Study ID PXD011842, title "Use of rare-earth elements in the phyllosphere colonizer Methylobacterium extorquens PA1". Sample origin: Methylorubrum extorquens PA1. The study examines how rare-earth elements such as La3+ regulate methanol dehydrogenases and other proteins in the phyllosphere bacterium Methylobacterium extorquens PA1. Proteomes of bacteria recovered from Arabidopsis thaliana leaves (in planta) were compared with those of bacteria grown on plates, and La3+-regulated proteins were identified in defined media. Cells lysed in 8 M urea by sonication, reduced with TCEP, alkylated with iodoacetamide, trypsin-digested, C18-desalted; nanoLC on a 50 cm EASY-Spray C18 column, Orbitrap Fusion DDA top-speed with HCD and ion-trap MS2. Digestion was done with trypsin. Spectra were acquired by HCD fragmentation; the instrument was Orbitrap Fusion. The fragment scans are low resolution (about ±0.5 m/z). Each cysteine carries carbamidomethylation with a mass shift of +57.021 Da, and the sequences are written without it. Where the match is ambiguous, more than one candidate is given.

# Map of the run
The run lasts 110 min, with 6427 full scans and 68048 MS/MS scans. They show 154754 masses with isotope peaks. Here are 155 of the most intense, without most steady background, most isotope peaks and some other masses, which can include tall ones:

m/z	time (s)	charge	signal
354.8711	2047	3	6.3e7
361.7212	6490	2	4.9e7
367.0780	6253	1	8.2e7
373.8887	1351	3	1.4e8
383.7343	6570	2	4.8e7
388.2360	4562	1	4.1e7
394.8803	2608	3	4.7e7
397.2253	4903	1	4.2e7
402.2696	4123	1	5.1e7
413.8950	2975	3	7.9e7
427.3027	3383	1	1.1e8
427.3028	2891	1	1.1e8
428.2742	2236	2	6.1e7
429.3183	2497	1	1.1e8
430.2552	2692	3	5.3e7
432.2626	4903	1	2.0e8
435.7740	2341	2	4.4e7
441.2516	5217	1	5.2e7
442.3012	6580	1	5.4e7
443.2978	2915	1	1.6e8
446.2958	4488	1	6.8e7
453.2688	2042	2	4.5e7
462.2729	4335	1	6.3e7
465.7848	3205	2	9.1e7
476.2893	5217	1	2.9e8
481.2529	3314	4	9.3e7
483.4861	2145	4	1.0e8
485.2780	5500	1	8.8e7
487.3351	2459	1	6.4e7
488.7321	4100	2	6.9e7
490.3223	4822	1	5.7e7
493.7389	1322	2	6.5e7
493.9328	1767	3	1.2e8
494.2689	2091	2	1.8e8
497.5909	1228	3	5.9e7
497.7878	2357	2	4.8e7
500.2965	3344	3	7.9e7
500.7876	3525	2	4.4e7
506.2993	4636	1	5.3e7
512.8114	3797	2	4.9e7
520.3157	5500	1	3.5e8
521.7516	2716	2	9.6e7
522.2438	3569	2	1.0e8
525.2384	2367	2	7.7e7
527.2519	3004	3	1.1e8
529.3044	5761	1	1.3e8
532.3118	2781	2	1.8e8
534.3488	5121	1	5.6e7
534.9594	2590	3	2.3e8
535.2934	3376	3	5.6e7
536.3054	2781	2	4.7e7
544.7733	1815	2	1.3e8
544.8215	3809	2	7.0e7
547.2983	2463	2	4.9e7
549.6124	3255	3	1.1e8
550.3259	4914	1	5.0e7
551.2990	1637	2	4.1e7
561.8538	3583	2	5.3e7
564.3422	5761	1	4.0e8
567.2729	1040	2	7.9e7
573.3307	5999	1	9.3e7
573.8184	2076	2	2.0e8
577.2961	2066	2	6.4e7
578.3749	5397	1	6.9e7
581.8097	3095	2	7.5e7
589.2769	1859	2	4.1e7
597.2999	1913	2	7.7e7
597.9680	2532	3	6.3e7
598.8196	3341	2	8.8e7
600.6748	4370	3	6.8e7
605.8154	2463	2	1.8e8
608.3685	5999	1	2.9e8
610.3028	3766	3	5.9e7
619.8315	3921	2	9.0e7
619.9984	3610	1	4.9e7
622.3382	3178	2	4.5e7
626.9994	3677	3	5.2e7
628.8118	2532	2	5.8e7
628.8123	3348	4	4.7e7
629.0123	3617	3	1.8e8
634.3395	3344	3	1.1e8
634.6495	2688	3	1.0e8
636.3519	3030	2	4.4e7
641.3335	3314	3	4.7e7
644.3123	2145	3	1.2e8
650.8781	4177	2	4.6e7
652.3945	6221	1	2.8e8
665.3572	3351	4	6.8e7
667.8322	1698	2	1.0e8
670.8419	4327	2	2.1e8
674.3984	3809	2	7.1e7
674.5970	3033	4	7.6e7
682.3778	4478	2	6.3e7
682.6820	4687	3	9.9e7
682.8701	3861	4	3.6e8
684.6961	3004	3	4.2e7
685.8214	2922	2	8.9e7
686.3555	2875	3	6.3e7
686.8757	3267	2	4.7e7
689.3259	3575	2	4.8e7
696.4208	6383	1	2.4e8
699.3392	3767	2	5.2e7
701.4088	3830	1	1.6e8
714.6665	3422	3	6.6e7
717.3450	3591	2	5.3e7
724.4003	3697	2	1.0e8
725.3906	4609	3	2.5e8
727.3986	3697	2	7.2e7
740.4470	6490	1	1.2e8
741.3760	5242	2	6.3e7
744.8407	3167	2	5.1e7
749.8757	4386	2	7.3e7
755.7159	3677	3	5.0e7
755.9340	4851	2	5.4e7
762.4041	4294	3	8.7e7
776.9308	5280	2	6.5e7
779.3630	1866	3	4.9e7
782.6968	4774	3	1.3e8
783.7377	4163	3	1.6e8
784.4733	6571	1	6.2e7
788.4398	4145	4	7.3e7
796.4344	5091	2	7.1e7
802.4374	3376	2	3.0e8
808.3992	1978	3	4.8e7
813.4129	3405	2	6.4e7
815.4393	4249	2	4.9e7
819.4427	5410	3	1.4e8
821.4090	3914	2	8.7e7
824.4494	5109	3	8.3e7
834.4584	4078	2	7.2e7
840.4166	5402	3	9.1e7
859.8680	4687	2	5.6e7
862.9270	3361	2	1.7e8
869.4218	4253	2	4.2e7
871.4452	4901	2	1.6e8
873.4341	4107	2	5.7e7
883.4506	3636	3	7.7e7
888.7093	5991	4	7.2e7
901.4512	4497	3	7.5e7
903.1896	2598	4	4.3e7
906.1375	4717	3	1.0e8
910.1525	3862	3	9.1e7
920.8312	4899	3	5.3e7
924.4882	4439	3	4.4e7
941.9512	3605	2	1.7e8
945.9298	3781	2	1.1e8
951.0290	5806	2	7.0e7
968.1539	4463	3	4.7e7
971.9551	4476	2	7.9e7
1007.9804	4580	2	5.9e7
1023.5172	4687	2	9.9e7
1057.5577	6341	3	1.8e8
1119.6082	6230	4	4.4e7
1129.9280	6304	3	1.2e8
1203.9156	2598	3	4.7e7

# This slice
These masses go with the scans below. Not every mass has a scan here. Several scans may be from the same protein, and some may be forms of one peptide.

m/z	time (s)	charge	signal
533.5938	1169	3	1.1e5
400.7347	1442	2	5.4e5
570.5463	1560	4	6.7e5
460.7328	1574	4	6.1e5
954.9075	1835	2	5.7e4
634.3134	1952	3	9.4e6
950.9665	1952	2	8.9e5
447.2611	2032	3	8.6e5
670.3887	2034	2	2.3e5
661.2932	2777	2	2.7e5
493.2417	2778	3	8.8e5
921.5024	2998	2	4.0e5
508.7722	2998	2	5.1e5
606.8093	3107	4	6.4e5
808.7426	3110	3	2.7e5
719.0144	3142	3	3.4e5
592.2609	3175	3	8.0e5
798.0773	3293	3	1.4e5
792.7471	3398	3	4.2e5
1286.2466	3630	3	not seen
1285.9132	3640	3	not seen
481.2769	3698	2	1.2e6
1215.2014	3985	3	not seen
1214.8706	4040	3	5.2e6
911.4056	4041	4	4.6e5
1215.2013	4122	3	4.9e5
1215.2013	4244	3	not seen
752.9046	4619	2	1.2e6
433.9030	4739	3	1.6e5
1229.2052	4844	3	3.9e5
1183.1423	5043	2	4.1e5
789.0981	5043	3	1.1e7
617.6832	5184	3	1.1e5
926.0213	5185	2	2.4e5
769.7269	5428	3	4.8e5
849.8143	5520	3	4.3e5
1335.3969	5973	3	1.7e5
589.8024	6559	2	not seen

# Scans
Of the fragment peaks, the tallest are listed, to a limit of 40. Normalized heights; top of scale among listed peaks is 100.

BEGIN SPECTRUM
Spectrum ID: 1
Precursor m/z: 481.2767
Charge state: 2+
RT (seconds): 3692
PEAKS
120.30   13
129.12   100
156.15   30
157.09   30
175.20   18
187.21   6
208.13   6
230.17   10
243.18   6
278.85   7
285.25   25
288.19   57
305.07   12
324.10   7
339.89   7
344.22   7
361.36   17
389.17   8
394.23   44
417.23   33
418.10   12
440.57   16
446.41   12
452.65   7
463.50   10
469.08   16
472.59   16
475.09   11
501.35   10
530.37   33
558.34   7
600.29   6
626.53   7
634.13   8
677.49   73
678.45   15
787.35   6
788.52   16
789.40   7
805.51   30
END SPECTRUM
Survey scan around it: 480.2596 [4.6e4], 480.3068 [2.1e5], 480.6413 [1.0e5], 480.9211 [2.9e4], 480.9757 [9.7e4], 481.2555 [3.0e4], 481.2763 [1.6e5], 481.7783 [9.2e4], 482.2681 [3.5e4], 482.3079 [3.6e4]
Putative peptide: GVQFLELR, probability 0.99
From: Imidazole glycerol phosphate synthase subunit HisF (hisF, A9W5U0, Methylorubrum extorquens)
Matched peaks: y1 = 175.20 | y2 = 288.19 | y3 = 417.23 | y4 = 530.37 | y5 = 677.49 | y6 = 805.51 | b3 = 285.25 | y6-NH3 = 788.52 | a2 = 129.12 | precursor-H2O²⁺ = 472.59 | imm(F) = 120.30 | y3 13C = 418.10 | y5 13C = 678.45 | y6-NH3 13C = 789.40

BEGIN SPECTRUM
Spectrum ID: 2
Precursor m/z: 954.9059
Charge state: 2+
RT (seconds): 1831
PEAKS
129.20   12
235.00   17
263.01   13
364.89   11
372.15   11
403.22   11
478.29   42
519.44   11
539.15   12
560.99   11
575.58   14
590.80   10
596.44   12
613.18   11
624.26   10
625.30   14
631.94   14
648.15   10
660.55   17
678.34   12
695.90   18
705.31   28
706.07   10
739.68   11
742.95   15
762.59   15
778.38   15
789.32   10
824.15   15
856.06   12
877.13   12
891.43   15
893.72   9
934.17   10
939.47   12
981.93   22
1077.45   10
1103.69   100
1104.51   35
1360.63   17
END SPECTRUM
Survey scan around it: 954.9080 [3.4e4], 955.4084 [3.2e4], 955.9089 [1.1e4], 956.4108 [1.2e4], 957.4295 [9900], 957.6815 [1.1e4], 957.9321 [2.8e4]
Putative peptide: MMTGQEQPDEGQVSSER, probability 0.99
From: Probable ATP-binding protein YbiT (BK022_03250, A0A1S1PCQ2, Methylorubrum extorquens)
Matched peaks: y4 = 478.29 | y6 = 705.31 | y7 = 762.59 | y8 = 891.43 | y10 = 1103.69 | y12 = 1360.63 | y15²⁺ = 824.15 | b2 = 263.01 | b6 = 678.34 | b4-H2O = 403.22 | b7-NH3 = 789.32 | a2 = 235.00 | a7 = 778.38 | y10 13C = 1104.51

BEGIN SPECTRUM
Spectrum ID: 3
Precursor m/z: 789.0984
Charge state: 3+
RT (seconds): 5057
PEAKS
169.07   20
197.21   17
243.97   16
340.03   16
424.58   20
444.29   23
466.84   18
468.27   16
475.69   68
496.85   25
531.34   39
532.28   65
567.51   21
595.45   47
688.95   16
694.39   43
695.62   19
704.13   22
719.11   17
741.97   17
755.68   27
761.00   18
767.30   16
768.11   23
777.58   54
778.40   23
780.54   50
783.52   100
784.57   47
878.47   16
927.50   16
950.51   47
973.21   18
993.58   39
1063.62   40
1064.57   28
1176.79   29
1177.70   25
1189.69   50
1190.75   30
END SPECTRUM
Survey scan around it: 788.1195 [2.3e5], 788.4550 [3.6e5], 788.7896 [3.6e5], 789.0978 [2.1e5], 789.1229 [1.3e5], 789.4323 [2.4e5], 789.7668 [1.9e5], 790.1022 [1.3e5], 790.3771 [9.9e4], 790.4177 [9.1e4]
Putative peptide: NRPEDAPIGLIPVDALYSPVTK, probability 0.90
From: DNA-directed RNA polymerase subunit alpha (rpoA, B7L0S5, Methylorubrum extorquens)
Matched peaks: y4 = 444.29 | y5 = 531.34 | y6 = 694.39 | y8 = 878.47 | y9 = 993.58 | y11 = 1189.69 | y11²⁺ = 595.45 | b9 = 950.51 | b9²⁺ = 475.69 | b10 = 1063.62 | b10²⁺ = 532.28 | b11 = 1176.79 | precursor-H2O³⁺ = 783.52 | b10 13C = 1064.57 | b11 13C = 1177.70 | y11 13C = 1190.75

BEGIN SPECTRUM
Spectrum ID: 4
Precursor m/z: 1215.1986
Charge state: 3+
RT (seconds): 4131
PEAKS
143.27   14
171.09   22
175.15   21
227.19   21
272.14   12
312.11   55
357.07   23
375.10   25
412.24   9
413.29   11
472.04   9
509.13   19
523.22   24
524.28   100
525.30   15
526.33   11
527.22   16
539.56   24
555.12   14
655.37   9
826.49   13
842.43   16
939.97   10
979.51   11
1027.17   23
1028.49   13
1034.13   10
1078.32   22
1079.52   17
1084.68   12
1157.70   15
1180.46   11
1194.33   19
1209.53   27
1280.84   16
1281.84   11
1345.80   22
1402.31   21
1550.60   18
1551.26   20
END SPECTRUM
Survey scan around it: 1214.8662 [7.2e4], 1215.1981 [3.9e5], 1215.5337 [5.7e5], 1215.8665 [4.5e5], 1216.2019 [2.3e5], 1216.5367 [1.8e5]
Putative peptide: GLTGTDPEAIEGDSTFEGDVENETTPEGGVDPN[Deamidated]HR, probability 0.90
From: Uncharacterized protein (BK022_08945, A0A1S1PAE2, Methylorubrum extorquens)
Matched peaks: y1 = 175.15 | y2 = 312.11 | y4 = 524.28 | y19²⁺ = 1027.17 | y22²⁺ = 1194.33 | y24²⁺ = 1280.84 | y29²⁺ = 1550.60 | y29³⁺ = 1034.13 | b2 = 171.09 | b3 = 272.14 | b9 = 842.43 | b11 = 1084.68 | b5-H2O = 412.24 | b6-H2O = 527.22 | precursor-H2O³⁺ = 1209.53 | y4 13C = 525.30

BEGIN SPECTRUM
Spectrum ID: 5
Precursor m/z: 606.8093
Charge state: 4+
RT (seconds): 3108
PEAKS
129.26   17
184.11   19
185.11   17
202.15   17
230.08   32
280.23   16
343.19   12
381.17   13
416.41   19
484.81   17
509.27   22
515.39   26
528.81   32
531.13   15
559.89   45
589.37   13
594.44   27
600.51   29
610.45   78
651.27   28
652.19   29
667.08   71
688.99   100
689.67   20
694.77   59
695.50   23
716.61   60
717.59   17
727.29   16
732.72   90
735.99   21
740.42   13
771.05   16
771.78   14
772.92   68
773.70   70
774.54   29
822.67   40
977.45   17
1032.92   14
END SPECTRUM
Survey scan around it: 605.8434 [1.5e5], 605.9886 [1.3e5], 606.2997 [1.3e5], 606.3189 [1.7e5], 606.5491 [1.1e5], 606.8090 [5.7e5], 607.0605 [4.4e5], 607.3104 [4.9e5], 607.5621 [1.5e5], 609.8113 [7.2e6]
Putative peptide: NDIEGDHVIVLTTGQASDDRLR, probability 0.99
From: Bacterial bifunctional deaminase-reductase C-terminal domain-containing protein (BK022_14735, A0A1S1P826, Methylorubrum extorquens)
Matched peaks: y4²⁺ = 280.23 | y6²⁺ = 381.17 | y9²⁺ = 509.27 | y10²⁺ = 559.89 | y11²⁺ = 610.45 | y12²⁺ = 667.08 | y13²⁺ = 716.61 | y14²⁺ = 772.92 | y15²⁺ = 822.67 | y18²⁺ = 977.45 | y19³⁺ = 694.77 | y21³⁺ = 771.05 | b2 = 230.08 | b3 = 343.19 | b13-H2O²⁺ = 695.50 | a2 = 202.15 | b11-H2O²⁺ or y16³⁺ = 594.44 | b14²⁺ or y20³⁺ = 732.72

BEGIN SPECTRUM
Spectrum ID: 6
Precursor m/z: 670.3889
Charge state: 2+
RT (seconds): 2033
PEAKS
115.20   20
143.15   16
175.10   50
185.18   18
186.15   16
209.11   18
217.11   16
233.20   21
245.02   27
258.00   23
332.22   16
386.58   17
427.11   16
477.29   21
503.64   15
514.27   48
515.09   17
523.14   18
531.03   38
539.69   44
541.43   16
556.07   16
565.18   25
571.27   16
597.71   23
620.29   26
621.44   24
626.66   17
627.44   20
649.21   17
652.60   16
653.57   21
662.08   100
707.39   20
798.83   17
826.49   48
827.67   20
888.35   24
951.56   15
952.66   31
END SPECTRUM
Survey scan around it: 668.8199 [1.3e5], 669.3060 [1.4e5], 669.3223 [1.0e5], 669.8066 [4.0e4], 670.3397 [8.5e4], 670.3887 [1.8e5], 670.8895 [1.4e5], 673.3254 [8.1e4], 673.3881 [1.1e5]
Putative peptide: RVATVVAEPLER, probability 0.90
From: DNA-directed RNA polymerase subunit alpha (rpoA, B7L0S5, Methylorubrum extorquens)
Matched peaks: y1 = 175.10 | y4 = 514.27 | b8 = 826.49 | y4 13C = 515.09 | b8 13C = 827.67

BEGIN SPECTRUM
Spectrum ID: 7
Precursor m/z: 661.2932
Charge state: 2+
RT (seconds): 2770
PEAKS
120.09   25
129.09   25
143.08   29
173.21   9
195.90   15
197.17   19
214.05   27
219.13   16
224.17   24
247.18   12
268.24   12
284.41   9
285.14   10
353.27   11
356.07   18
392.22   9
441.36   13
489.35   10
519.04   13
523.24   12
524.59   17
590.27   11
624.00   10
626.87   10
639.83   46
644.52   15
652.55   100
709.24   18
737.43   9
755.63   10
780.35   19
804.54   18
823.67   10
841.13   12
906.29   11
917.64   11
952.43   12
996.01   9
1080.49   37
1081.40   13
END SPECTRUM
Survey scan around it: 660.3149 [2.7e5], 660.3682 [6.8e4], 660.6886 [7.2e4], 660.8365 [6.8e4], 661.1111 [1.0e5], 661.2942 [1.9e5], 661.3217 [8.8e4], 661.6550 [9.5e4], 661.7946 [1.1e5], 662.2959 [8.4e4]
Putative peptide: QLQGDAWMCGR, probability 0.99
From: Bacterial bifunctional deaminase-reductase C-terminal domain-containing protein (BK022_14735, A0A1S1P826, Methylorubrum extorquens)
Matched peaks: y3 = 392.22 | y4 = 523.24 | y5 = 709.24 | y6 = 780.35 | y8 = 952.43 | y9 = 1080.49 | b2-H2O = 224.17 | b3-NH3 = 353.27 | precursor-H2O²⁺ = 652.55 | y9 13C = 1081.40

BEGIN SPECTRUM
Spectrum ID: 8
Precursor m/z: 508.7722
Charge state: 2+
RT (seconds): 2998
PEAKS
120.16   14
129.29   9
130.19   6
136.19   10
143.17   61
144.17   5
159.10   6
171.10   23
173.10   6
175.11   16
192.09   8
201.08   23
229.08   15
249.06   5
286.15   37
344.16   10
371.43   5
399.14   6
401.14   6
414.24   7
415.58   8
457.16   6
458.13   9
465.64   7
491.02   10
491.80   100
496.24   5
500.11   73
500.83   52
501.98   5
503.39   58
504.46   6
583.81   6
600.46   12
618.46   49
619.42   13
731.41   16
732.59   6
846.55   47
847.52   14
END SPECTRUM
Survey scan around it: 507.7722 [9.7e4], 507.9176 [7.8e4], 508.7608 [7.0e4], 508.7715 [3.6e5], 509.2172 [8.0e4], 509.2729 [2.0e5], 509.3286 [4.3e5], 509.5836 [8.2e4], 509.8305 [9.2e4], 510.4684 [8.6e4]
Putative peptide: GIDLDGSLAR, probability 0.99
From: Nicotinamidase (BK022_09550, A0A1S1P599, Methylorubrum extorquens)
Matched peaks: y1 = 175.11 | y5 = 503.39 | y6 = 618.46 | y7 = 731.41 | y8 = 846.55 | b2 = 171.10 | b3 = 286.15 | b4 = 399.14 | y2-NH3 = 229.08 | b5-H2O = 496.24 | a2 = 143.17 | precursor-H2O²⁺ = 500.11 | y5 13C = 504.46 | y6 13C = 619.42 | y7 13C = 732.59 | y8 13C = 847.52

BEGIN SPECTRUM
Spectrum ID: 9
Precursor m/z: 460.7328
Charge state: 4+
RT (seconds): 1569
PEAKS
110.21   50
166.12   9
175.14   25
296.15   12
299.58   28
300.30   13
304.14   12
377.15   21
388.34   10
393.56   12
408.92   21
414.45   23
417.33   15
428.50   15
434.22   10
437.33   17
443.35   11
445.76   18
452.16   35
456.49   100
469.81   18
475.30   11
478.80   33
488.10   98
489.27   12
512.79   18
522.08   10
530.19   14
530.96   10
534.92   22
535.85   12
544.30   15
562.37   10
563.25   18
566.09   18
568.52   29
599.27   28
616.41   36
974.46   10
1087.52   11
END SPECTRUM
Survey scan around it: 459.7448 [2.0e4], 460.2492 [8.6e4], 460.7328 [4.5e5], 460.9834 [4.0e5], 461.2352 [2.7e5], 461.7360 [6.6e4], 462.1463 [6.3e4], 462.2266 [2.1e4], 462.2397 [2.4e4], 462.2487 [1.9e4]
Putative peptide: HTGREYETIHQALER, probability 0.99
From: ATP-dependent Clp protease proteolytic subunit (clpP, A9W5F5, Methylorubrum extorquens)
Matched peaks: y1 = 175.14 | y2 = 304.14 | y3 = 417.33 | y5 = 616.41 | y6²⁺ = 377.15 | y13³⁺ = 534.92 | y14³⁺ = 568.52 | b3 = 296.15 | b4 = 452.16 | b7²⁺ = 437.33 | b8 = 974.46 | b9 = 1087.52 | b9²⁺ = 544.30 | y5-NH3 = 599.27 | b5-H2O = 563.25 | b8-H2O²⁺ = 478.80 | b4-H2O or y7²⁺ = 434.22 | y8-H2O²⁺ or b12³⁺ = 475.30 | b8²⁺ or y4 = 488.10 | precursor-H2O⁴⁺ = 456.49 | imm(H) = 110.21

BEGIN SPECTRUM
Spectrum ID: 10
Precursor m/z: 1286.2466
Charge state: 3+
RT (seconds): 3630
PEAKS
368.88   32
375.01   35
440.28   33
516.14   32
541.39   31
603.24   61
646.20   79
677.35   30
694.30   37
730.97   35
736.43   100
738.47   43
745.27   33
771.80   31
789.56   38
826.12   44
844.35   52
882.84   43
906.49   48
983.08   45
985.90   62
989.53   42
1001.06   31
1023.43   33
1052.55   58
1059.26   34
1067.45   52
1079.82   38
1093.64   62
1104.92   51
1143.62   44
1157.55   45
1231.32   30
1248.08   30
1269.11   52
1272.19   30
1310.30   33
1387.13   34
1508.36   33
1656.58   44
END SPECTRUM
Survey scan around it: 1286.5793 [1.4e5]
Putative peptide: GLTGTDPEAIEGDSTFEGDVENETTPEGGVDPN[Deamidated]HRGR, probability 0.15 / GLTGTDPEAIEGDSTFEGDVEN[Deamidated]ETTPEGGVDPNHRGR, probability 0.15
From: Uncharacterized protein (BK022_08945, A0A1S1PAE2, Methylorubrum extorquens), if the peptide is right
Matched peaks, assuming the first: y18²⁺ = 983.08 | y19³⁺ = 694.30 | y26²⁺ = 1387.13 | y28²⁺ = 1508.36 | y31²⁺ = 1656.58 | y31³⁺ = 1104.92

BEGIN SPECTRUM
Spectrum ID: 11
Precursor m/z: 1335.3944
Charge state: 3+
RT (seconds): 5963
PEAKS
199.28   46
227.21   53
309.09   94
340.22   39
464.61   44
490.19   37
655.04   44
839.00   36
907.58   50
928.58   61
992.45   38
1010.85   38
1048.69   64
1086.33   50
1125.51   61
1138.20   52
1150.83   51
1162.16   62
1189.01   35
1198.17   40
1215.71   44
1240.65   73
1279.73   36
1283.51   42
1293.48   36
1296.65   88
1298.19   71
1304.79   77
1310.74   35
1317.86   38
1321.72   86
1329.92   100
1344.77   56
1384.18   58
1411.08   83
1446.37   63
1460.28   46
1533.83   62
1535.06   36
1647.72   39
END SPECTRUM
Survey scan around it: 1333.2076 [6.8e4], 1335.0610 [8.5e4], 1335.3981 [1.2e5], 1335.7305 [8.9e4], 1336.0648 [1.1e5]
Putative peptide: no peptide assigned

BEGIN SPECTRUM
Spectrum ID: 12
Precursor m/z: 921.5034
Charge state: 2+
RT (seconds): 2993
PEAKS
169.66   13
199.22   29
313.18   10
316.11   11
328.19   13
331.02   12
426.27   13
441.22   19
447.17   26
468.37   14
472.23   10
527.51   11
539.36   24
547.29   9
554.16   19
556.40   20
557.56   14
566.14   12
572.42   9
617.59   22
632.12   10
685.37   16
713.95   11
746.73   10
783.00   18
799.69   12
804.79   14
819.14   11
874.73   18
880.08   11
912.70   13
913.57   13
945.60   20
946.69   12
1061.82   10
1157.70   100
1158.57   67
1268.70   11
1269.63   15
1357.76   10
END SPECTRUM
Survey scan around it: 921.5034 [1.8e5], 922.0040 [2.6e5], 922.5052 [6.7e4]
Putative peptide: LITGTAQPDAGTVAVGGSVK, probability 0.90
From: Probable ATP-binding protein YbiT (BK022_03250, A0A1S1PCQ2, Methylorubrum extorquens)
Matched peaks: y5 = 447.17 | y7 = 617.59 | y10 = 874.73 | y11 = 945.60 | y13 = 1157.70 | b3 = 328.19 | b7 = 685.37 | b5-H2O = 468.37 | b6-H2O = 539.36 | a2 = 199.22 | y14-NH3 or a14 = 1268.70 | precursor-H2O²⁺ = 912.70 | y11 13C = 946.69 | y13 13C = 1158.57

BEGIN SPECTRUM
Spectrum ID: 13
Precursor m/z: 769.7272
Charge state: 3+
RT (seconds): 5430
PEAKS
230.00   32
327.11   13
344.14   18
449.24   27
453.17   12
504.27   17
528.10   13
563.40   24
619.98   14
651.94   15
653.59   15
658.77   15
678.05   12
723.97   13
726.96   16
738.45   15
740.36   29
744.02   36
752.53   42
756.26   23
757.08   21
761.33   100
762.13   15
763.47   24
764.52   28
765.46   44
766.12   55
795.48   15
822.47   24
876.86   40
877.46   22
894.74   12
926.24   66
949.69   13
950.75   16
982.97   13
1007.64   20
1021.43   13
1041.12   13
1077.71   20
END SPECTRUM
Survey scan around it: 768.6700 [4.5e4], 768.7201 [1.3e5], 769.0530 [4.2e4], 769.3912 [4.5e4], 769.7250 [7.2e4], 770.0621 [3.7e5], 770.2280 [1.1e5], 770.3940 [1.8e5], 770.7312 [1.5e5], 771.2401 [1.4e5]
Putative peptide: NDNIVYIGDLIQKSEGEMLR, probability 0.90
From: DNA-directed RNA polymerase subunit alpha (rpoA, B7L0S5, Methylorubrum extorquens)
Matched peaks: y8 = 949.69 | y9 = 1077.71 | y13²⁺ = 738.45 | y15²⁺ = 876.86 | y16²⁺ = 926.24 | y17²⁺ = 982.97 | b2 = 230.00 | b3 = 344.14 | b13²⁺ = 744.02 | b3-NH3 = 327.11

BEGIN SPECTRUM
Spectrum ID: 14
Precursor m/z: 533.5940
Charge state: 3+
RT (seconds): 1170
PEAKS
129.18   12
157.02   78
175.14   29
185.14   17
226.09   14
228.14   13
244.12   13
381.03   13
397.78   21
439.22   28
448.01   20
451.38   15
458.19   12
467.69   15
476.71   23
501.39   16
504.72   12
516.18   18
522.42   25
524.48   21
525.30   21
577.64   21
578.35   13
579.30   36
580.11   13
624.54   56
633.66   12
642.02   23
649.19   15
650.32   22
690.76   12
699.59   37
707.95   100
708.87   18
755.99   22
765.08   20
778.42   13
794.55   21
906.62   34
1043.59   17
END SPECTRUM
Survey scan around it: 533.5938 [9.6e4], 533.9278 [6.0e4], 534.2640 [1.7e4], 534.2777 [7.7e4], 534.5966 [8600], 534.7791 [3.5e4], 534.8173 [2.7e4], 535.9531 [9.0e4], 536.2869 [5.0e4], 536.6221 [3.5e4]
Putative peptide: ALNEQHQQAQFER, probability 0.99
From: Probable ATP-binding protein YbiT (BK022_03250, A0A1S1PCQ2, Methylorubrum extorquens)
Matched peaks: y1 = 175.14 | y3 = 451.38 | y3²⁺ = 226.09 | y4 = 579.30 | y5 = 650.32 | y6 = 778.42 | y7 = 906.62 | y8 = 1043.59 | y8²⁺ = 522.42 | y11²⁺ = 707.95 | b2 = 185.14 | y10-H2O²⁺ = 642.02 | a2 or y1-H2O = 157.02 | y4 13C = 580.11

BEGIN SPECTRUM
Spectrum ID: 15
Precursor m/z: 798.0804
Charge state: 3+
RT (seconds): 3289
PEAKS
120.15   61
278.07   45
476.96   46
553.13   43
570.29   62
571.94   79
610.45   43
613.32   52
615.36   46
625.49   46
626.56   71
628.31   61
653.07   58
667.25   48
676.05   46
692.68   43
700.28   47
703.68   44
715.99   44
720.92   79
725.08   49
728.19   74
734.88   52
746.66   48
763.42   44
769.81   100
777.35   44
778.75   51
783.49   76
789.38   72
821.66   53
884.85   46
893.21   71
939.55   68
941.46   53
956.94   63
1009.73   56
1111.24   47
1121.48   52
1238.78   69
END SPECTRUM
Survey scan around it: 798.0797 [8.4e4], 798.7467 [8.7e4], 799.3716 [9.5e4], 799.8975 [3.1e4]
Putative peptide: IM[Oxidation]VHQPSGGFQGQATDILIHAR, probability 0.70
From: ATP-dependent Clp protease proteolytic subunit (clpP, A9W5F5, Methylorubrum extorquens), if the peptide is right
Matched peaks: y9 = 1009.73 | y17²⁺ = 884.85 | b5 = 625.49 | b12²⁺ = 628.31 | b13²⁺ = 692.68 | b14²⁺ = 728.19 | b15²⁺ = 778.75 | imm(F) = 120.15

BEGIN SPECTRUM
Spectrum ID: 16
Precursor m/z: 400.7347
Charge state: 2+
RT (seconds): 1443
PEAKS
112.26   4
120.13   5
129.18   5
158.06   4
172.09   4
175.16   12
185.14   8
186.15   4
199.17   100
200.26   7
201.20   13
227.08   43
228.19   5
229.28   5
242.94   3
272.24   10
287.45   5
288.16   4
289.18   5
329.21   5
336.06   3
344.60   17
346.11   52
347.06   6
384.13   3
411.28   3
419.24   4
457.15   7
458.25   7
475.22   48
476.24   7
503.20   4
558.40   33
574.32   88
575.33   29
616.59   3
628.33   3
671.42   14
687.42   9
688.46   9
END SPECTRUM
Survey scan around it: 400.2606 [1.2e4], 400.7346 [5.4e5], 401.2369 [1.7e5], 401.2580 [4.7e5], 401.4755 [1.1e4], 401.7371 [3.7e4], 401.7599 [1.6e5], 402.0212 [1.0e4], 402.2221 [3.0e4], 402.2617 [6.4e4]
Putative peptide: LLVEGGGR, probability 0.99
From: Bacterial bifunctional deaminase-reductase C-terminal domain-containing protein (BK022_14735, A0A1S1P826, Methylorubrum extorquens)
Matched peaks: y1 = 175.16 | y3 = 289.18 | y4 = 346.11 | y5 = 475.22 | y6 = 574.32 | y7 = 687.42 | y7²⁺ = 344.60 | b2 = 227.08 | y1-NH3 = 158.06 | y3-NH3 = 272.24 | y4-NH3 = 329.21 | y5-H2O = 457.15 | y5-NH3 = 458.25 | a2 = 199.17 | y5 13C = 476.24 | y6 13C = 575.33

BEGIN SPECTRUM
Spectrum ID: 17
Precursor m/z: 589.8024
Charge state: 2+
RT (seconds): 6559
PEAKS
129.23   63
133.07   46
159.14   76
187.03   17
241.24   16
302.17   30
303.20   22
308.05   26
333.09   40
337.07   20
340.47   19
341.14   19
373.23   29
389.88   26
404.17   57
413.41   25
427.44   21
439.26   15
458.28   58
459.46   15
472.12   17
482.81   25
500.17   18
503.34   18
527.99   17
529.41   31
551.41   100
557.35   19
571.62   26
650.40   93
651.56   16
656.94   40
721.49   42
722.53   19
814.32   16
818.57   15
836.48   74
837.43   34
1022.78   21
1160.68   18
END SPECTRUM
Putative peptide: no confident match

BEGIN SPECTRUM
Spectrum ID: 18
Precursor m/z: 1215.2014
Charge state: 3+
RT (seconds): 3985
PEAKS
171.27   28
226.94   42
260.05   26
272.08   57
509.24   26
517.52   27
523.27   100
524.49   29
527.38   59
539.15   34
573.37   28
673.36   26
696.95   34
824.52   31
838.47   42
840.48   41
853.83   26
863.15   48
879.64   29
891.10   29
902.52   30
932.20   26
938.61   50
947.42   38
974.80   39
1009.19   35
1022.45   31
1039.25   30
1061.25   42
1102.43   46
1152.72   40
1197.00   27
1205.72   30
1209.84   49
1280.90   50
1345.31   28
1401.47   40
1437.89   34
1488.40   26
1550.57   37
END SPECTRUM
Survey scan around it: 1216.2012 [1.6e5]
Putative peptide: GLTGTDPEAIEGDSTFEGDVEN[Deamidated]ETTPEGGVDPNHR, probability 0.40
From: Uncharacterized protein (BK022_08945, A0A1S1PAE2, Methylorubrum extorquens), if the peptide is right
Matched peaks: y4 = 523.27 | y24²⁺ = 1280.90 | y25²⁺ = 1345.31 | y26²⁺ = 1401.47 | y29²⁺ = 1550.57 | b2 = 171.27 | b3 = 272.08 | b21²⁺ = 1061.25 | y25-H2O³⁺ = 891.10

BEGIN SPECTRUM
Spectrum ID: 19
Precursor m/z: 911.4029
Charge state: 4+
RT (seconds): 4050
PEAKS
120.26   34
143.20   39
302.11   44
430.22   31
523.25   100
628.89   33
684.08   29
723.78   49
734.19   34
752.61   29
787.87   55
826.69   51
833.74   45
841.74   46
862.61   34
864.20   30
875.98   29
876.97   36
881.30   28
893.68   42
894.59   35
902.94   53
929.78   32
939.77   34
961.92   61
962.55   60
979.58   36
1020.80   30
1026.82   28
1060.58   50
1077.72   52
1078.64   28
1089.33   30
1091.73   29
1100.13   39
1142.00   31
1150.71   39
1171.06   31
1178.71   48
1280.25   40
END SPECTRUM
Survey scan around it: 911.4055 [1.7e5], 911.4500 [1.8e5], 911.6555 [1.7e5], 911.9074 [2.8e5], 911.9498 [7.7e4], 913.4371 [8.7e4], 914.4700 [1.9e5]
Putative peptide: GLTGTDPEAIEGDSTFEGDVENETTPEGGVDPNHR, probability 0.90
From: Uncharacterized protein (BK022_08945, A0A1S1PAE2, Methylorubrum extorquens)
Matched peaks: y4 = 523.25 | y10 = 1077.72 | y11 = 1178.71 | y15²⁺ = 826.69 | y16²⁺ = 875.98 | y18²⁺ = 961.92 | y19²⁺ = 1026.82 | y20²⁺ = 1100.13 | y21²⁺ = 1150.71 | y24²⁺ = 1280.25 | b5 = 430.22 | a2 = 143.20 | imm(F) = 120.26 | y10 13C = 1078.64

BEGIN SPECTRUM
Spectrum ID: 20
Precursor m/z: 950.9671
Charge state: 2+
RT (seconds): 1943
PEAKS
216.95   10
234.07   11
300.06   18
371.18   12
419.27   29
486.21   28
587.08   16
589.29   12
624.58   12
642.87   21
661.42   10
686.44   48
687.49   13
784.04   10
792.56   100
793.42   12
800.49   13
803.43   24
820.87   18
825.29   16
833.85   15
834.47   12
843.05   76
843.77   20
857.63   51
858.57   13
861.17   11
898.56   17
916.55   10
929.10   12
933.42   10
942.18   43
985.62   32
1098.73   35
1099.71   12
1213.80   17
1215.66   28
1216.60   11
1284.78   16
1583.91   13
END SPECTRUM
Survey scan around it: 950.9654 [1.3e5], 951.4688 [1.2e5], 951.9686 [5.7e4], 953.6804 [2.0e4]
Putative peptide: TDTPSDADLKGNPGIGQSK, probability 0.99
From: Uncharacterized protein (BK022_08945, A0A1S1PAE2, Methylorubrum extorquens)
Matched peaks: y4 = 419.27 | y7 = 686.44 | y8 = 800.49 | y9 = 857.63 | y10 = 985.62 | y11 = 1098.73 | y12 = 1213.80 | y13 = 1284.78 | y13²⁺ = 642.87 | y16 = 1583.91 | y16²⁺ = 792.56 | y17²⁺ = 843.05 | b8 = 803.43 | b9 = 916.55 | b12 = 1215.66 | b9-H2O = 898.56 | y6 or a6 = 589.29 | precursor-H2O²⁺ = 942.18 | y7 13C = 687.49 | y9 13C = 858.57 | y11 13C = 1099.71 | b12 13C = 1216.60

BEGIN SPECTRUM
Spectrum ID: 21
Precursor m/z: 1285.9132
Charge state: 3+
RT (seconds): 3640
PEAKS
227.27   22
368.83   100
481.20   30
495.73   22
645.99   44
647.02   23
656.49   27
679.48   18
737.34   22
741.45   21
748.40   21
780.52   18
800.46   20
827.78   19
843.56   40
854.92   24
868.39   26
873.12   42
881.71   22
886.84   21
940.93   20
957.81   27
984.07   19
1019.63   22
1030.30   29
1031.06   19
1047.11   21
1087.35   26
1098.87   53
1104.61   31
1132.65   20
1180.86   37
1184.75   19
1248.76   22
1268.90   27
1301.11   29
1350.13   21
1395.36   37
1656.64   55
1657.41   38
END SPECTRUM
Putative peptide: GLTGTDPEAIEGDSTFEGDVENETTPEGGVDPNHRGR, probability 0.60
From: Uncharacterized protein (BK022_08945, A0A1S1PAE2, Methylorubrum extorquens), if the peptide is right
Matched peaks: y6²⁺ = 368.83 | y12²⁺ = 645.99 | y16²⁺ = 868.39 | y31²⁺ = 1656.64 | y31³⁺ = 1104.61

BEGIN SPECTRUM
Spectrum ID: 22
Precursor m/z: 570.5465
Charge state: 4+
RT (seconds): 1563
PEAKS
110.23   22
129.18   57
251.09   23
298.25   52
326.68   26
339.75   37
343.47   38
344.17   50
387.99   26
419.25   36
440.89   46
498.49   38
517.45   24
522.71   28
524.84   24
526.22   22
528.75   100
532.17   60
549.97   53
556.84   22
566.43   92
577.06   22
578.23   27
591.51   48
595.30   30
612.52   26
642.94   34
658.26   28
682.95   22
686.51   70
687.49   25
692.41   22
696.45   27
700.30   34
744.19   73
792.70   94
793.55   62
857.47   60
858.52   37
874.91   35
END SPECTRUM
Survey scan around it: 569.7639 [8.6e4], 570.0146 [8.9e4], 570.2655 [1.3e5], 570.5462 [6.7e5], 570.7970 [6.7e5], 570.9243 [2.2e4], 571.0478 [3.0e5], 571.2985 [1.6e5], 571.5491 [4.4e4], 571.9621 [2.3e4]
Against scan 20, this peptide measures about 378.24 Da heavier. Shared peaks include scan 20's y4, y7, y9, y13²⁺ and y16²⁺.
Putative peptide: HLKTDTPSDADLKGNPGIGQSK, probability 0.99
From: Uncharacterized protein (BK022_08945, A0A1S1PAE2, Methylorubrum extorquens)
Matched peaks: y4 = 419.25 | y7 = 686.51 | y9 = 857.47 | y11²⁺ = 549.97 | y13²⁺ = 642.94 | y14²⁺ = 700.30 | y15²⁺ = 744.19 | y16²⁺ = 792.70 | y16³⁺ = 528.75 | b2 = 251.09 | b5 = 595.30 | b5²⁺ = 298.25 | b6 = 696.45 | b8²⁺ = 440.89 | b9²⁺ = 498.49 | b11²⁺ = 591.51 | b17²⁺ = 874.91 | b20³⁺ = 682.95 | y1-H2O = 129.18 | b5-NH3 = 578.23 | y5 or b15³⁺ = 532.17 | precursor-H2O⁴⁺ = 566.43 | imm(H) = 110.23 | y7 13C = 687.49 | y9 13C = 858.52

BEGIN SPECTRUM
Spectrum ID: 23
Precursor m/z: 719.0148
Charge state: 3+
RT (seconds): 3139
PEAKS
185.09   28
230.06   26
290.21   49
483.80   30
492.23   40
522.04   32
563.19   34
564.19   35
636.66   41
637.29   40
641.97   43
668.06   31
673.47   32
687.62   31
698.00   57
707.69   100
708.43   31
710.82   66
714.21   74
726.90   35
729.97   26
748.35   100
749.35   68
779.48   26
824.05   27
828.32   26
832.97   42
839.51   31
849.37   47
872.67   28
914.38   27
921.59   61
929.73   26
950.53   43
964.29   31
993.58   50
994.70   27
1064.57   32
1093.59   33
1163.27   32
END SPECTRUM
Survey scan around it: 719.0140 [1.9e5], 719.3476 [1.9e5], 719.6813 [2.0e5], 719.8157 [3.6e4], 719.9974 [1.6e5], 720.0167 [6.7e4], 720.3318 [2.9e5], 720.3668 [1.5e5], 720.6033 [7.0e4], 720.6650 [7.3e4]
Putative peptide: NDIEGDHVIVLTTGQASDDR, probability 0.90
From: Bacterial bifunctional deaminase-reductase C-terminal domain-containing protein (BK022_14735, A0A1S1P826, Methylorubrum extorquens)
Matched peaks: y2 = 290.21 | y4 = 492.23 | y5 = 563.19 | y7 = 748.35 | y8 = 849.37 | y9 = 950.53 | b2 = 230.06 | b9 = 993.58 | b9 13C = 994.70

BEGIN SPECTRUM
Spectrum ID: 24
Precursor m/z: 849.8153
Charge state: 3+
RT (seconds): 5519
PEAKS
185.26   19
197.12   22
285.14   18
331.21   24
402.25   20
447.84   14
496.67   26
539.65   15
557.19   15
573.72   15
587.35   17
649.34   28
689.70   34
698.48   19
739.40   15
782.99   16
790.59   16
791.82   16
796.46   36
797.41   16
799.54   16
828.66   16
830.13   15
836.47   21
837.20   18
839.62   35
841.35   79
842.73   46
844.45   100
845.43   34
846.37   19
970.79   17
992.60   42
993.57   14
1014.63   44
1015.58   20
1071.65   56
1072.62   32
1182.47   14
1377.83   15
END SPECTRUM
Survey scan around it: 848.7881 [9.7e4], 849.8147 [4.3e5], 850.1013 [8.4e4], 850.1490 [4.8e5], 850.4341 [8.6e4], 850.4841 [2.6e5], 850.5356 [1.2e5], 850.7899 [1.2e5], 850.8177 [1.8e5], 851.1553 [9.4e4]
Putative peptide: AIADAVRVPVIASGGVGGLDDLVAGVR, probability 0.90
From: Imidazole glycerol phosphate synthase subunit HisF (hisF, A9W5U0, Methylorubrum extorquens)
Matched peaks: y3 = 331.21 | y4 = 402.25 | y8 = 844.45 | y10 = 1014.63 | y11 = 1071.65 | y25²⁺ = 1182.47 | b2 = 185.26 | b8 = 796.46 | b10 = 992.60 | b10²⁺ = 496.67 | b15 = 1377.83 | b15²⁺ = 689.70 | b16²⁺ = 739.40 | b8 13C = 797.41 | y8 13C = 845.43 | b10 13C = 993.57 | y10 13C = 1015.58 | y11 13C = 1072.62

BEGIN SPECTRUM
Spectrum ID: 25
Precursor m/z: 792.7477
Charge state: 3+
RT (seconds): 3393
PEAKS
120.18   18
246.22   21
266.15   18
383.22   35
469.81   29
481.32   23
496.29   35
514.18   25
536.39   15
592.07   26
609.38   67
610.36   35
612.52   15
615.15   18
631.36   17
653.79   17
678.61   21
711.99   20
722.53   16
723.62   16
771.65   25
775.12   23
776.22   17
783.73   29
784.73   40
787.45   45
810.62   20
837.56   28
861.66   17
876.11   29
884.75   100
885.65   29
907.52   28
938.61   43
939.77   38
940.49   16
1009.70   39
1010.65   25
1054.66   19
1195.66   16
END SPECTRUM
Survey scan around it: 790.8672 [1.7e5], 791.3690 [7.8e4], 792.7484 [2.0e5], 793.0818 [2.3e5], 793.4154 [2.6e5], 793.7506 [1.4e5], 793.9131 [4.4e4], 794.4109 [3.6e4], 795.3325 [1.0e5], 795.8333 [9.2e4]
Putative peptide: IMVHQPSGGFQGQATDILIHAR, probability 0.99
From: ATP-dependent Clp protease proteolytic subunit (clpP, A9W5F5, Methylorubrum extorquens)
Matched peaks: y2 = 246.22 | y3 = 383.22 | y4 = 496.29 | y6 = 722.53 | y7 = 837.56 | y8 = 938.61 | y8²⁺ = 469.81 | y9 = 1009.70 | y19³⁺ = 678.61 | b4 = 481.32 | b9 = 907.52 | b10 = 1054.66 | b11²⁺ = 592.07 | b5 or y5 = 609.38 | y17²⁺ or b17²⁺ = 884.75 | imm(F) = 120.18 | y9 13C = 1010.65

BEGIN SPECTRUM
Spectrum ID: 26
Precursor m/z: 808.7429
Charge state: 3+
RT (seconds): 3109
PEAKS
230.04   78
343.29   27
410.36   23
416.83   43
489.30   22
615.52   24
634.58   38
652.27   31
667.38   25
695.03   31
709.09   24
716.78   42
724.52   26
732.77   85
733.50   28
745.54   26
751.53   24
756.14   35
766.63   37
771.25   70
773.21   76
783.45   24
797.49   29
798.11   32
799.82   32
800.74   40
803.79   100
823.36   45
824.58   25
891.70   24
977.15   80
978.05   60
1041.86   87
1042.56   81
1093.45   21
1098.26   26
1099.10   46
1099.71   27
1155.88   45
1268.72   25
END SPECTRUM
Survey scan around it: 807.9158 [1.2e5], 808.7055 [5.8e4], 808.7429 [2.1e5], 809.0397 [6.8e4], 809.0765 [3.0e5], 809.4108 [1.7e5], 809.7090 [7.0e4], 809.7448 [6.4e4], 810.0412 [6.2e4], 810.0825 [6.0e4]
The same neutral mass as scan 5, at another charge and at about the same time. Shared peaks include that scan's b2, b3, y13²⁺, y14²⁺, y18²⁺ and y19³⁺.
Putative peptide: NDIEGDHVIVLTTGQASDDRLR, probability 0.90
From: Bacterial bifunctional deaminase-reductase C-terminal domain-containing protein (BK022_14735, A0A1S1P826, Methylorubrum extorquens)
Matched peaks: y7²⁺ = 416.83 | y13²⁺ = 716.78 | y14²⁺ = 773.21 | y18²⁺ = 977.15 | y19²⁺ = 1041.86 | y19³⁺ = 695.03 | y20²⁺ = 1098.26 | y21²⁺ = 1155.88 | b2 = 230.04 | b3 = 343.29 | b14²⁺ or y20³⁺ = 732.77

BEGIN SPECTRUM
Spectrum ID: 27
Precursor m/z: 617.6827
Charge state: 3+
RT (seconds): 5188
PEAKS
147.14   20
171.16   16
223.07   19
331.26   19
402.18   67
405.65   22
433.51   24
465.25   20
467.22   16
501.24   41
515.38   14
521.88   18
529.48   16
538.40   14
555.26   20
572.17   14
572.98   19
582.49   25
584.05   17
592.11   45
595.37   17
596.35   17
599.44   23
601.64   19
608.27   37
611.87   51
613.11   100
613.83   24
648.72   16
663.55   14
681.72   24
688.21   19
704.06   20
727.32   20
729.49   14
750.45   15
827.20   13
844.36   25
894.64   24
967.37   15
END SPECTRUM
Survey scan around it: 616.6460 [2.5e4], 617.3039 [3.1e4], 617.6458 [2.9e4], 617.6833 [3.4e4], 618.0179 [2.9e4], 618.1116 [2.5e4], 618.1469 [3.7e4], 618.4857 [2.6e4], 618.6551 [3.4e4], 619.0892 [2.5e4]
Relative to scan 24, the neutral mass is about 696.40 Da lighter. Shared peaks include that scan's y3, y4 and y8.
Putative peptide: VPVIASGGVGGLDDLVAGVR, probability 0.90
From: Imidazole glycerol phosphate synthase subunit HisF (hisF, A9W5U0, Methylorubrum extorquens)
Matched peaks: y3 = 331.26 | y4 = 402.18 | y5 = 501.24 | y7 = 729.49 | y8 = 844.36 | b11 = 894.64 | y6-H2O or a7 = 596.35 | precursor-H2O³⁺ = 611.87

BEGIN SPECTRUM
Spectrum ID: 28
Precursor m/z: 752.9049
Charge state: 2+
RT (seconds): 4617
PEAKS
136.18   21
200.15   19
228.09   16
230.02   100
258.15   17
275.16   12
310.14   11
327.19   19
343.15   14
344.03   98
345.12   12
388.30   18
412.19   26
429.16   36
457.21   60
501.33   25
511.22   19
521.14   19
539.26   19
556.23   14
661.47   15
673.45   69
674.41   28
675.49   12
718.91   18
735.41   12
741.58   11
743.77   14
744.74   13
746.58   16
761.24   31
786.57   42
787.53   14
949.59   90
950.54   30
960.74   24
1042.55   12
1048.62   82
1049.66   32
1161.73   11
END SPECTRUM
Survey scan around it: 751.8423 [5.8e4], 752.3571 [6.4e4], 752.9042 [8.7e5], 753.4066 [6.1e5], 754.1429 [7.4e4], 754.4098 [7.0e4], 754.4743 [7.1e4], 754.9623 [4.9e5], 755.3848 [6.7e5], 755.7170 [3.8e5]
Relative to scan 13, this peptide measures about 802.36 Da lighter. Shared peaks include that scan's b2 and b3. Shifted by that mass: that scan's y9 to 275.16 (y2 here).
Putative peptide: NDNIVYIGDLIQK, probability 0.99
From: DNA-directed RNA polymerase subunit alpha (rpoA, B7L0S5, Methylorubrum extorquens)
Matched peaks: y2 = 275.16 | y3 = 388.30 | y4 = 501.33 | y6 = 673.45 | y7 = 786.57 | y8 = 949.59 | y9 = 1048.62 | y10 = 1161.73 | b2 = 230.02 | b3 = 344.03 | b4 = 457.21 | b5 = 556.23 | y2-NH3 = 258.15 | b3-NH3 = 327.19 | b5-NH3 = 539.26 | a4 = 429.16 | precursor-H2O²⁺ = 743.77 | imm(Y) = 136.18 | y6 13C = 674.41 | y7 13C = 787.53 | y8 13C = 950.54 | y9 13C = 1049.66

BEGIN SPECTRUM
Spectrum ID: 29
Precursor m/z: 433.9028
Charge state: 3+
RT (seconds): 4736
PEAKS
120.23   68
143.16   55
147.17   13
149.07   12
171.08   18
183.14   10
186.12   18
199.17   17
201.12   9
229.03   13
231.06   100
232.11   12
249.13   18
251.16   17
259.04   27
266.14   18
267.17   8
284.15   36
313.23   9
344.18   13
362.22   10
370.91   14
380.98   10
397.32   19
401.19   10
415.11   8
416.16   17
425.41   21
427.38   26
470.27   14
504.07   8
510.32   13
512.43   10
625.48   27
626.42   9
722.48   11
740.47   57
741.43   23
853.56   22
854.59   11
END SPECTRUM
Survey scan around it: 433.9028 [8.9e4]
Putative peptide: EFGLIDDILHK, probability 0.99
From: ATP-dependent Clp protease proteolytic subunit (clpP, A9W5F5, Methylorubrum extorquens)
Matched peaks: y1 = 147.17 | y2 = 284.15 | y3 = 397.32 | y3²⁺ = 199.17 | y4 = 510.32 | y5 = 625.48 | y5²⁺ = 313.23 | y6 = 740.47 | y6²⁺ = 370.91 | y7 = 853.56 | y7²⁺ = 427.38 | y9²⁺ = 512.43 | y6-H2O = 722.48 | a2 = 249.13 | imm(F) = 120.23 | y5 13C = 626.42 | y6 13C = 741.43 | y7 13C = 854.59

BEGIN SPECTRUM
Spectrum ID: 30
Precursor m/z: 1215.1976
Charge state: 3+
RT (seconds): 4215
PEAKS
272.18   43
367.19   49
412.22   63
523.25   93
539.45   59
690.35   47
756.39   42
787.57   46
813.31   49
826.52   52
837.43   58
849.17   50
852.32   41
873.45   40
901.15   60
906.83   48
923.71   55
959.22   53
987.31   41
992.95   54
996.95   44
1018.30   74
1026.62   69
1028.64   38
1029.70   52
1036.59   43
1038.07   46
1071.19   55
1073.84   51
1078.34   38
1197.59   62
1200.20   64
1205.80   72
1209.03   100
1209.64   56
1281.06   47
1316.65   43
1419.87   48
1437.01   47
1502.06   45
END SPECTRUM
Putative peptide: unassigned

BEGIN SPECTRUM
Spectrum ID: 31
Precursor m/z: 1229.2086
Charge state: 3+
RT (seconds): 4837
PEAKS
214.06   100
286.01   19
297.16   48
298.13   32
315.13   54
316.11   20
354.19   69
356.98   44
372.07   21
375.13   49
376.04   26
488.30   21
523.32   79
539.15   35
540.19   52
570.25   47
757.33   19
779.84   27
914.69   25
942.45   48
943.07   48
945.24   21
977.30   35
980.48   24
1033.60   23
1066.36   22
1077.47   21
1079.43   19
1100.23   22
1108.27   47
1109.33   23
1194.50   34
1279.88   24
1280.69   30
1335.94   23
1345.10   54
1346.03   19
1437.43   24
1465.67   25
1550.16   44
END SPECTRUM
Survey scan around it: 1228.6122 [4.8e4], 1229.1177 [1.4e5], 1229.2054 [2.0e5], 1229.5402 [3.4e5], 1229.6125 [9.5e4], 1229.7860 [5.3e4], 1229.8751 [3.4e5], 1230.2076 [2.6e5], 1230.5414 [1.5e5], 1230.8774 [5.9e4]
Putative peptide: [Carbamyl]-GLTGTDPEAIEGDSTFEGDVENETTPEGGVDPNHR, probability 0.40
From: Uncharacterized protein (BK022_08945, A0A1S1PAE2, Methylorubrum extorquens), if the peptide is right
Matched peaks: y4 = 523.32 | y9 = 980.48 | y10 = 1077.47 | y20²⁺ = 1100.23 | y22²⁺ = 1194.50 | y29²⁺ = 1550.16 | y29³⁺ = 1033.60 | b2 = 214.06 | b3 = 315.13 | b4 = 372.07 | b3-H2O = 297.16 | b4-H2O = 354.19 | b6-H2O = 570.25 | y24²⁺ or y12 = 1279.88 | y25-H2O²⁺ or y25-NH3²⁺ = 1335.94

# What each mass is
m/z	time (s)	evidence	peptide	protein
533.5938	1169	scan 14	ALNEQHQQAQFER	Probable ATP-binding protein YbiT (A0A1S1PCQ2)
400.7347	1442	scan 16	LLVEGGGR	Bacterial bifunctional deaminase-reductase C-terminal domain-containing protein (A0A1S1P826)
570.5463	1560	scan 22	HLKTDTPSDADLKGNPGIGQSK	Uncharacterized protein (A0A1S1PAE2)
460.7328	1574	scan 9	HTGREYETIHQALER	clpP
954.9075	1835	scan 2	MMTGQEQPDEGQVSSER	Probable ATP-binding protein YbiT (A0A1S1PCQ2)
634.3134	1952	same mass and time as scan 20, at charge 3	TDTPSDADLKGNPGIGQSK	Uncharacterized protein (A0A1S1PAE2)
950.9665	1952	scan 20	TDTPSDADLKGNPGIGQSK	Uncharacterized protein (A0A1S1PAE2)
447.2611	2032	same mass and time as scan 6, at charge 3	RVATVVAEPLER	rpoA
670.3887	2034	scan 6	RVATVVAEPLER	rpoA
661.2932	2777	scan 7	QLQGDAWMCGR	Bacterial bifunctional deaminase-reductase C-terminal domain-containing protein (A0A1S1P826)
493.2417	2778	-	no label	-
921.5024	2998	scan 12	LITGTAQPDAGTVAVGGSVK	Probable ATP-binding protein YbiT (A0A1S1PCQ2)
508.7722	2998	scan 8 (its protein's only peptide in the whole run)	GIDLDGSLAR	Nicotinamidase (A0A1S1P599) (rests on one peptide)
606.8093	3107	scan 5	NDIEGDHVIVLTTGQASDDRLR	Bacterial bifunctional deaminase-reductase C-terminal domain-containing protein (A0A1S1P826)
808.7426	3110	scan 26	NDIEGDHVIVLTTGQASDDRLR	Bacterial bifunctional deaminase-reductase C-terminal domain-containing protein (A0A1S1P826)
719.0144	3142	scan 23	NDIEGDHVIVLTTGQASDDR	Bacterial bifunctional deaminase-reductase C-terminal domain-containing protein (A0A1S1P826)
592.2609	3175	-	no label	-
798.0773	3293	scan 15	IM[Oxidation]VHQPSGGFQGQATDILIHAR (uncertain)	clpP, if the peptide is right
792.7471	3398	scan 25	IMVHQPSGGFQGQATDILIHAR	clpP
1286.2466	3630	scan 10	GLTGTDPEAIEGDSTFEGDVENETTPEGGVDPN[Deamidated]HRGR (only a guess)	Uncharacterized protein (A0A1S1PAE2), if the peptide is right
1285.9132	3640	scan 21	GLTGTDPEAIEGDSTFEGDVENETTPEGGVDPNHRGR (uncertain)	Uncharacterized protein (A0A1S1PAE2), if the peptide is right
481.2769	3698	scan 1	GVQFLELR	hisF
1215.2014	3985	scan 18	GLTGTDPEAIEGDSTFEGDVEN[Deamidated]ETTPEGGVDPNHR (only a guess)	Uncharacterized protein (A0A1S1PAE2), if the peptide is right
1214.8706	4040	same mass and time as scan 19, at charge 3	GLTGTDPEAIEGDSTFEGDVENETTPEGGVDPNHR	Uncharacterized protein (A0A1S1PAE2)
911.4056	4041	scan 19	GLTGTDPEAIEGDSTFEGDVENETTPEGGVDPNHR	Uncharacterized protein (A0A1S1PAE2)
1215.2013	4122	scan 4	GLTGTDPEAIEGDSTFEGDVENETTPEGGVDPN[Deamidated]HR	Uncharacterized protein (A0A1S1PAE2)
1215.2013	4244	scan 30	no label	-
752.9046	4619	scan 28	NDNIVYIGDLIQK	rpoA
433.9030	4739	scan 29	EFGLIDDILHK	clpP
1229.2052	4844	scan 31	[Carbamyl]-GLTGTDPEAIEGDSTFEGDVENETTPEGGVDPNHR (only a guess)	Uncharacterized protein (A0A1S1PAE2), if the peptide is right
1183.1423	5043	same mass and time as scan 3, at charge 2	NRPEDAPIGLIPVDALYSPVTK	rpoA
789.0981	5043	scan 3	NRPEDAPIGLIPVDALYSPVTK	rpoA
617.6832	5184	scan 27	VPVIASGGVGGLDDLVAGVR	hisF
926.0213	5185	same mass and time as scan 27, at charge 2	VPVIASGGVGGLDDLVAGVR	hisF
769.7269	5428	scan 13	NDNIVYIGDLIQKSEGEMLR	rpoA
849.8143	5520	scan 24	AIADAVRVPVIASGGVGGLDDLVAGVR	hisF
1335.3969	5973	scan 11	no label	-
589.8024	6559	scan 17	no label	-

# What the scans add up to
- Scans 1, 24 and 27: 3 peptides of Imidazole glycerol phosphate synthase subunit HisF (hisF, A9W5U0, Methylorubrum extorquens). These scans cover residues 20-27 and 194-220 of its 258 residues.
- Scans 2, 12 and 14: 3 peptides of Probable ATP-binding protein YbiT (BK022_03250, A0A1S1PCQ2, Methylorubrum extorquens). These scans cover residues 46-62, 251-263 and 369-388 of its 540 residues.
- Scans 3, 6, 13 and 28: 4 peptides of DNA-directed RNA polymerase subunit alpha (rpoA, B7L0S5, Methylorubrum extorquens). These scans cover residues 26-37, 161-182 and 274-293 of its 339 residues.
- Scans 4, 19, 20 and 22: 3 peptides of Uncharacterized protein (BK022_08945, A0A1S1PAE2, Methylorubrum extorquens). These scans cover residues 4-60 of its 65 residues. Scans 10, 18, 21 and 31 may belong here too.
- Scans 5, 7, 16, 23 and 26: 4 peptides of Bacterial bifunctional deaminase-reductase C-terminal domain-containing protein (BK022_14735, A0A1S1P826, Methylorubrum extorquens). These scans cover residues 42-52, 104-125 and 160-167 of its 238 residues.
- Scans 9, 25 and 29: 3 peptides of ATP-dependent Clp protease proteolytic subunit (clpP, A9W5F5, Methylorubrum extorquens). These scans cover residues 129-150, 166-180 and 191-201 of its 208 residues. Scan 15 may belong here too.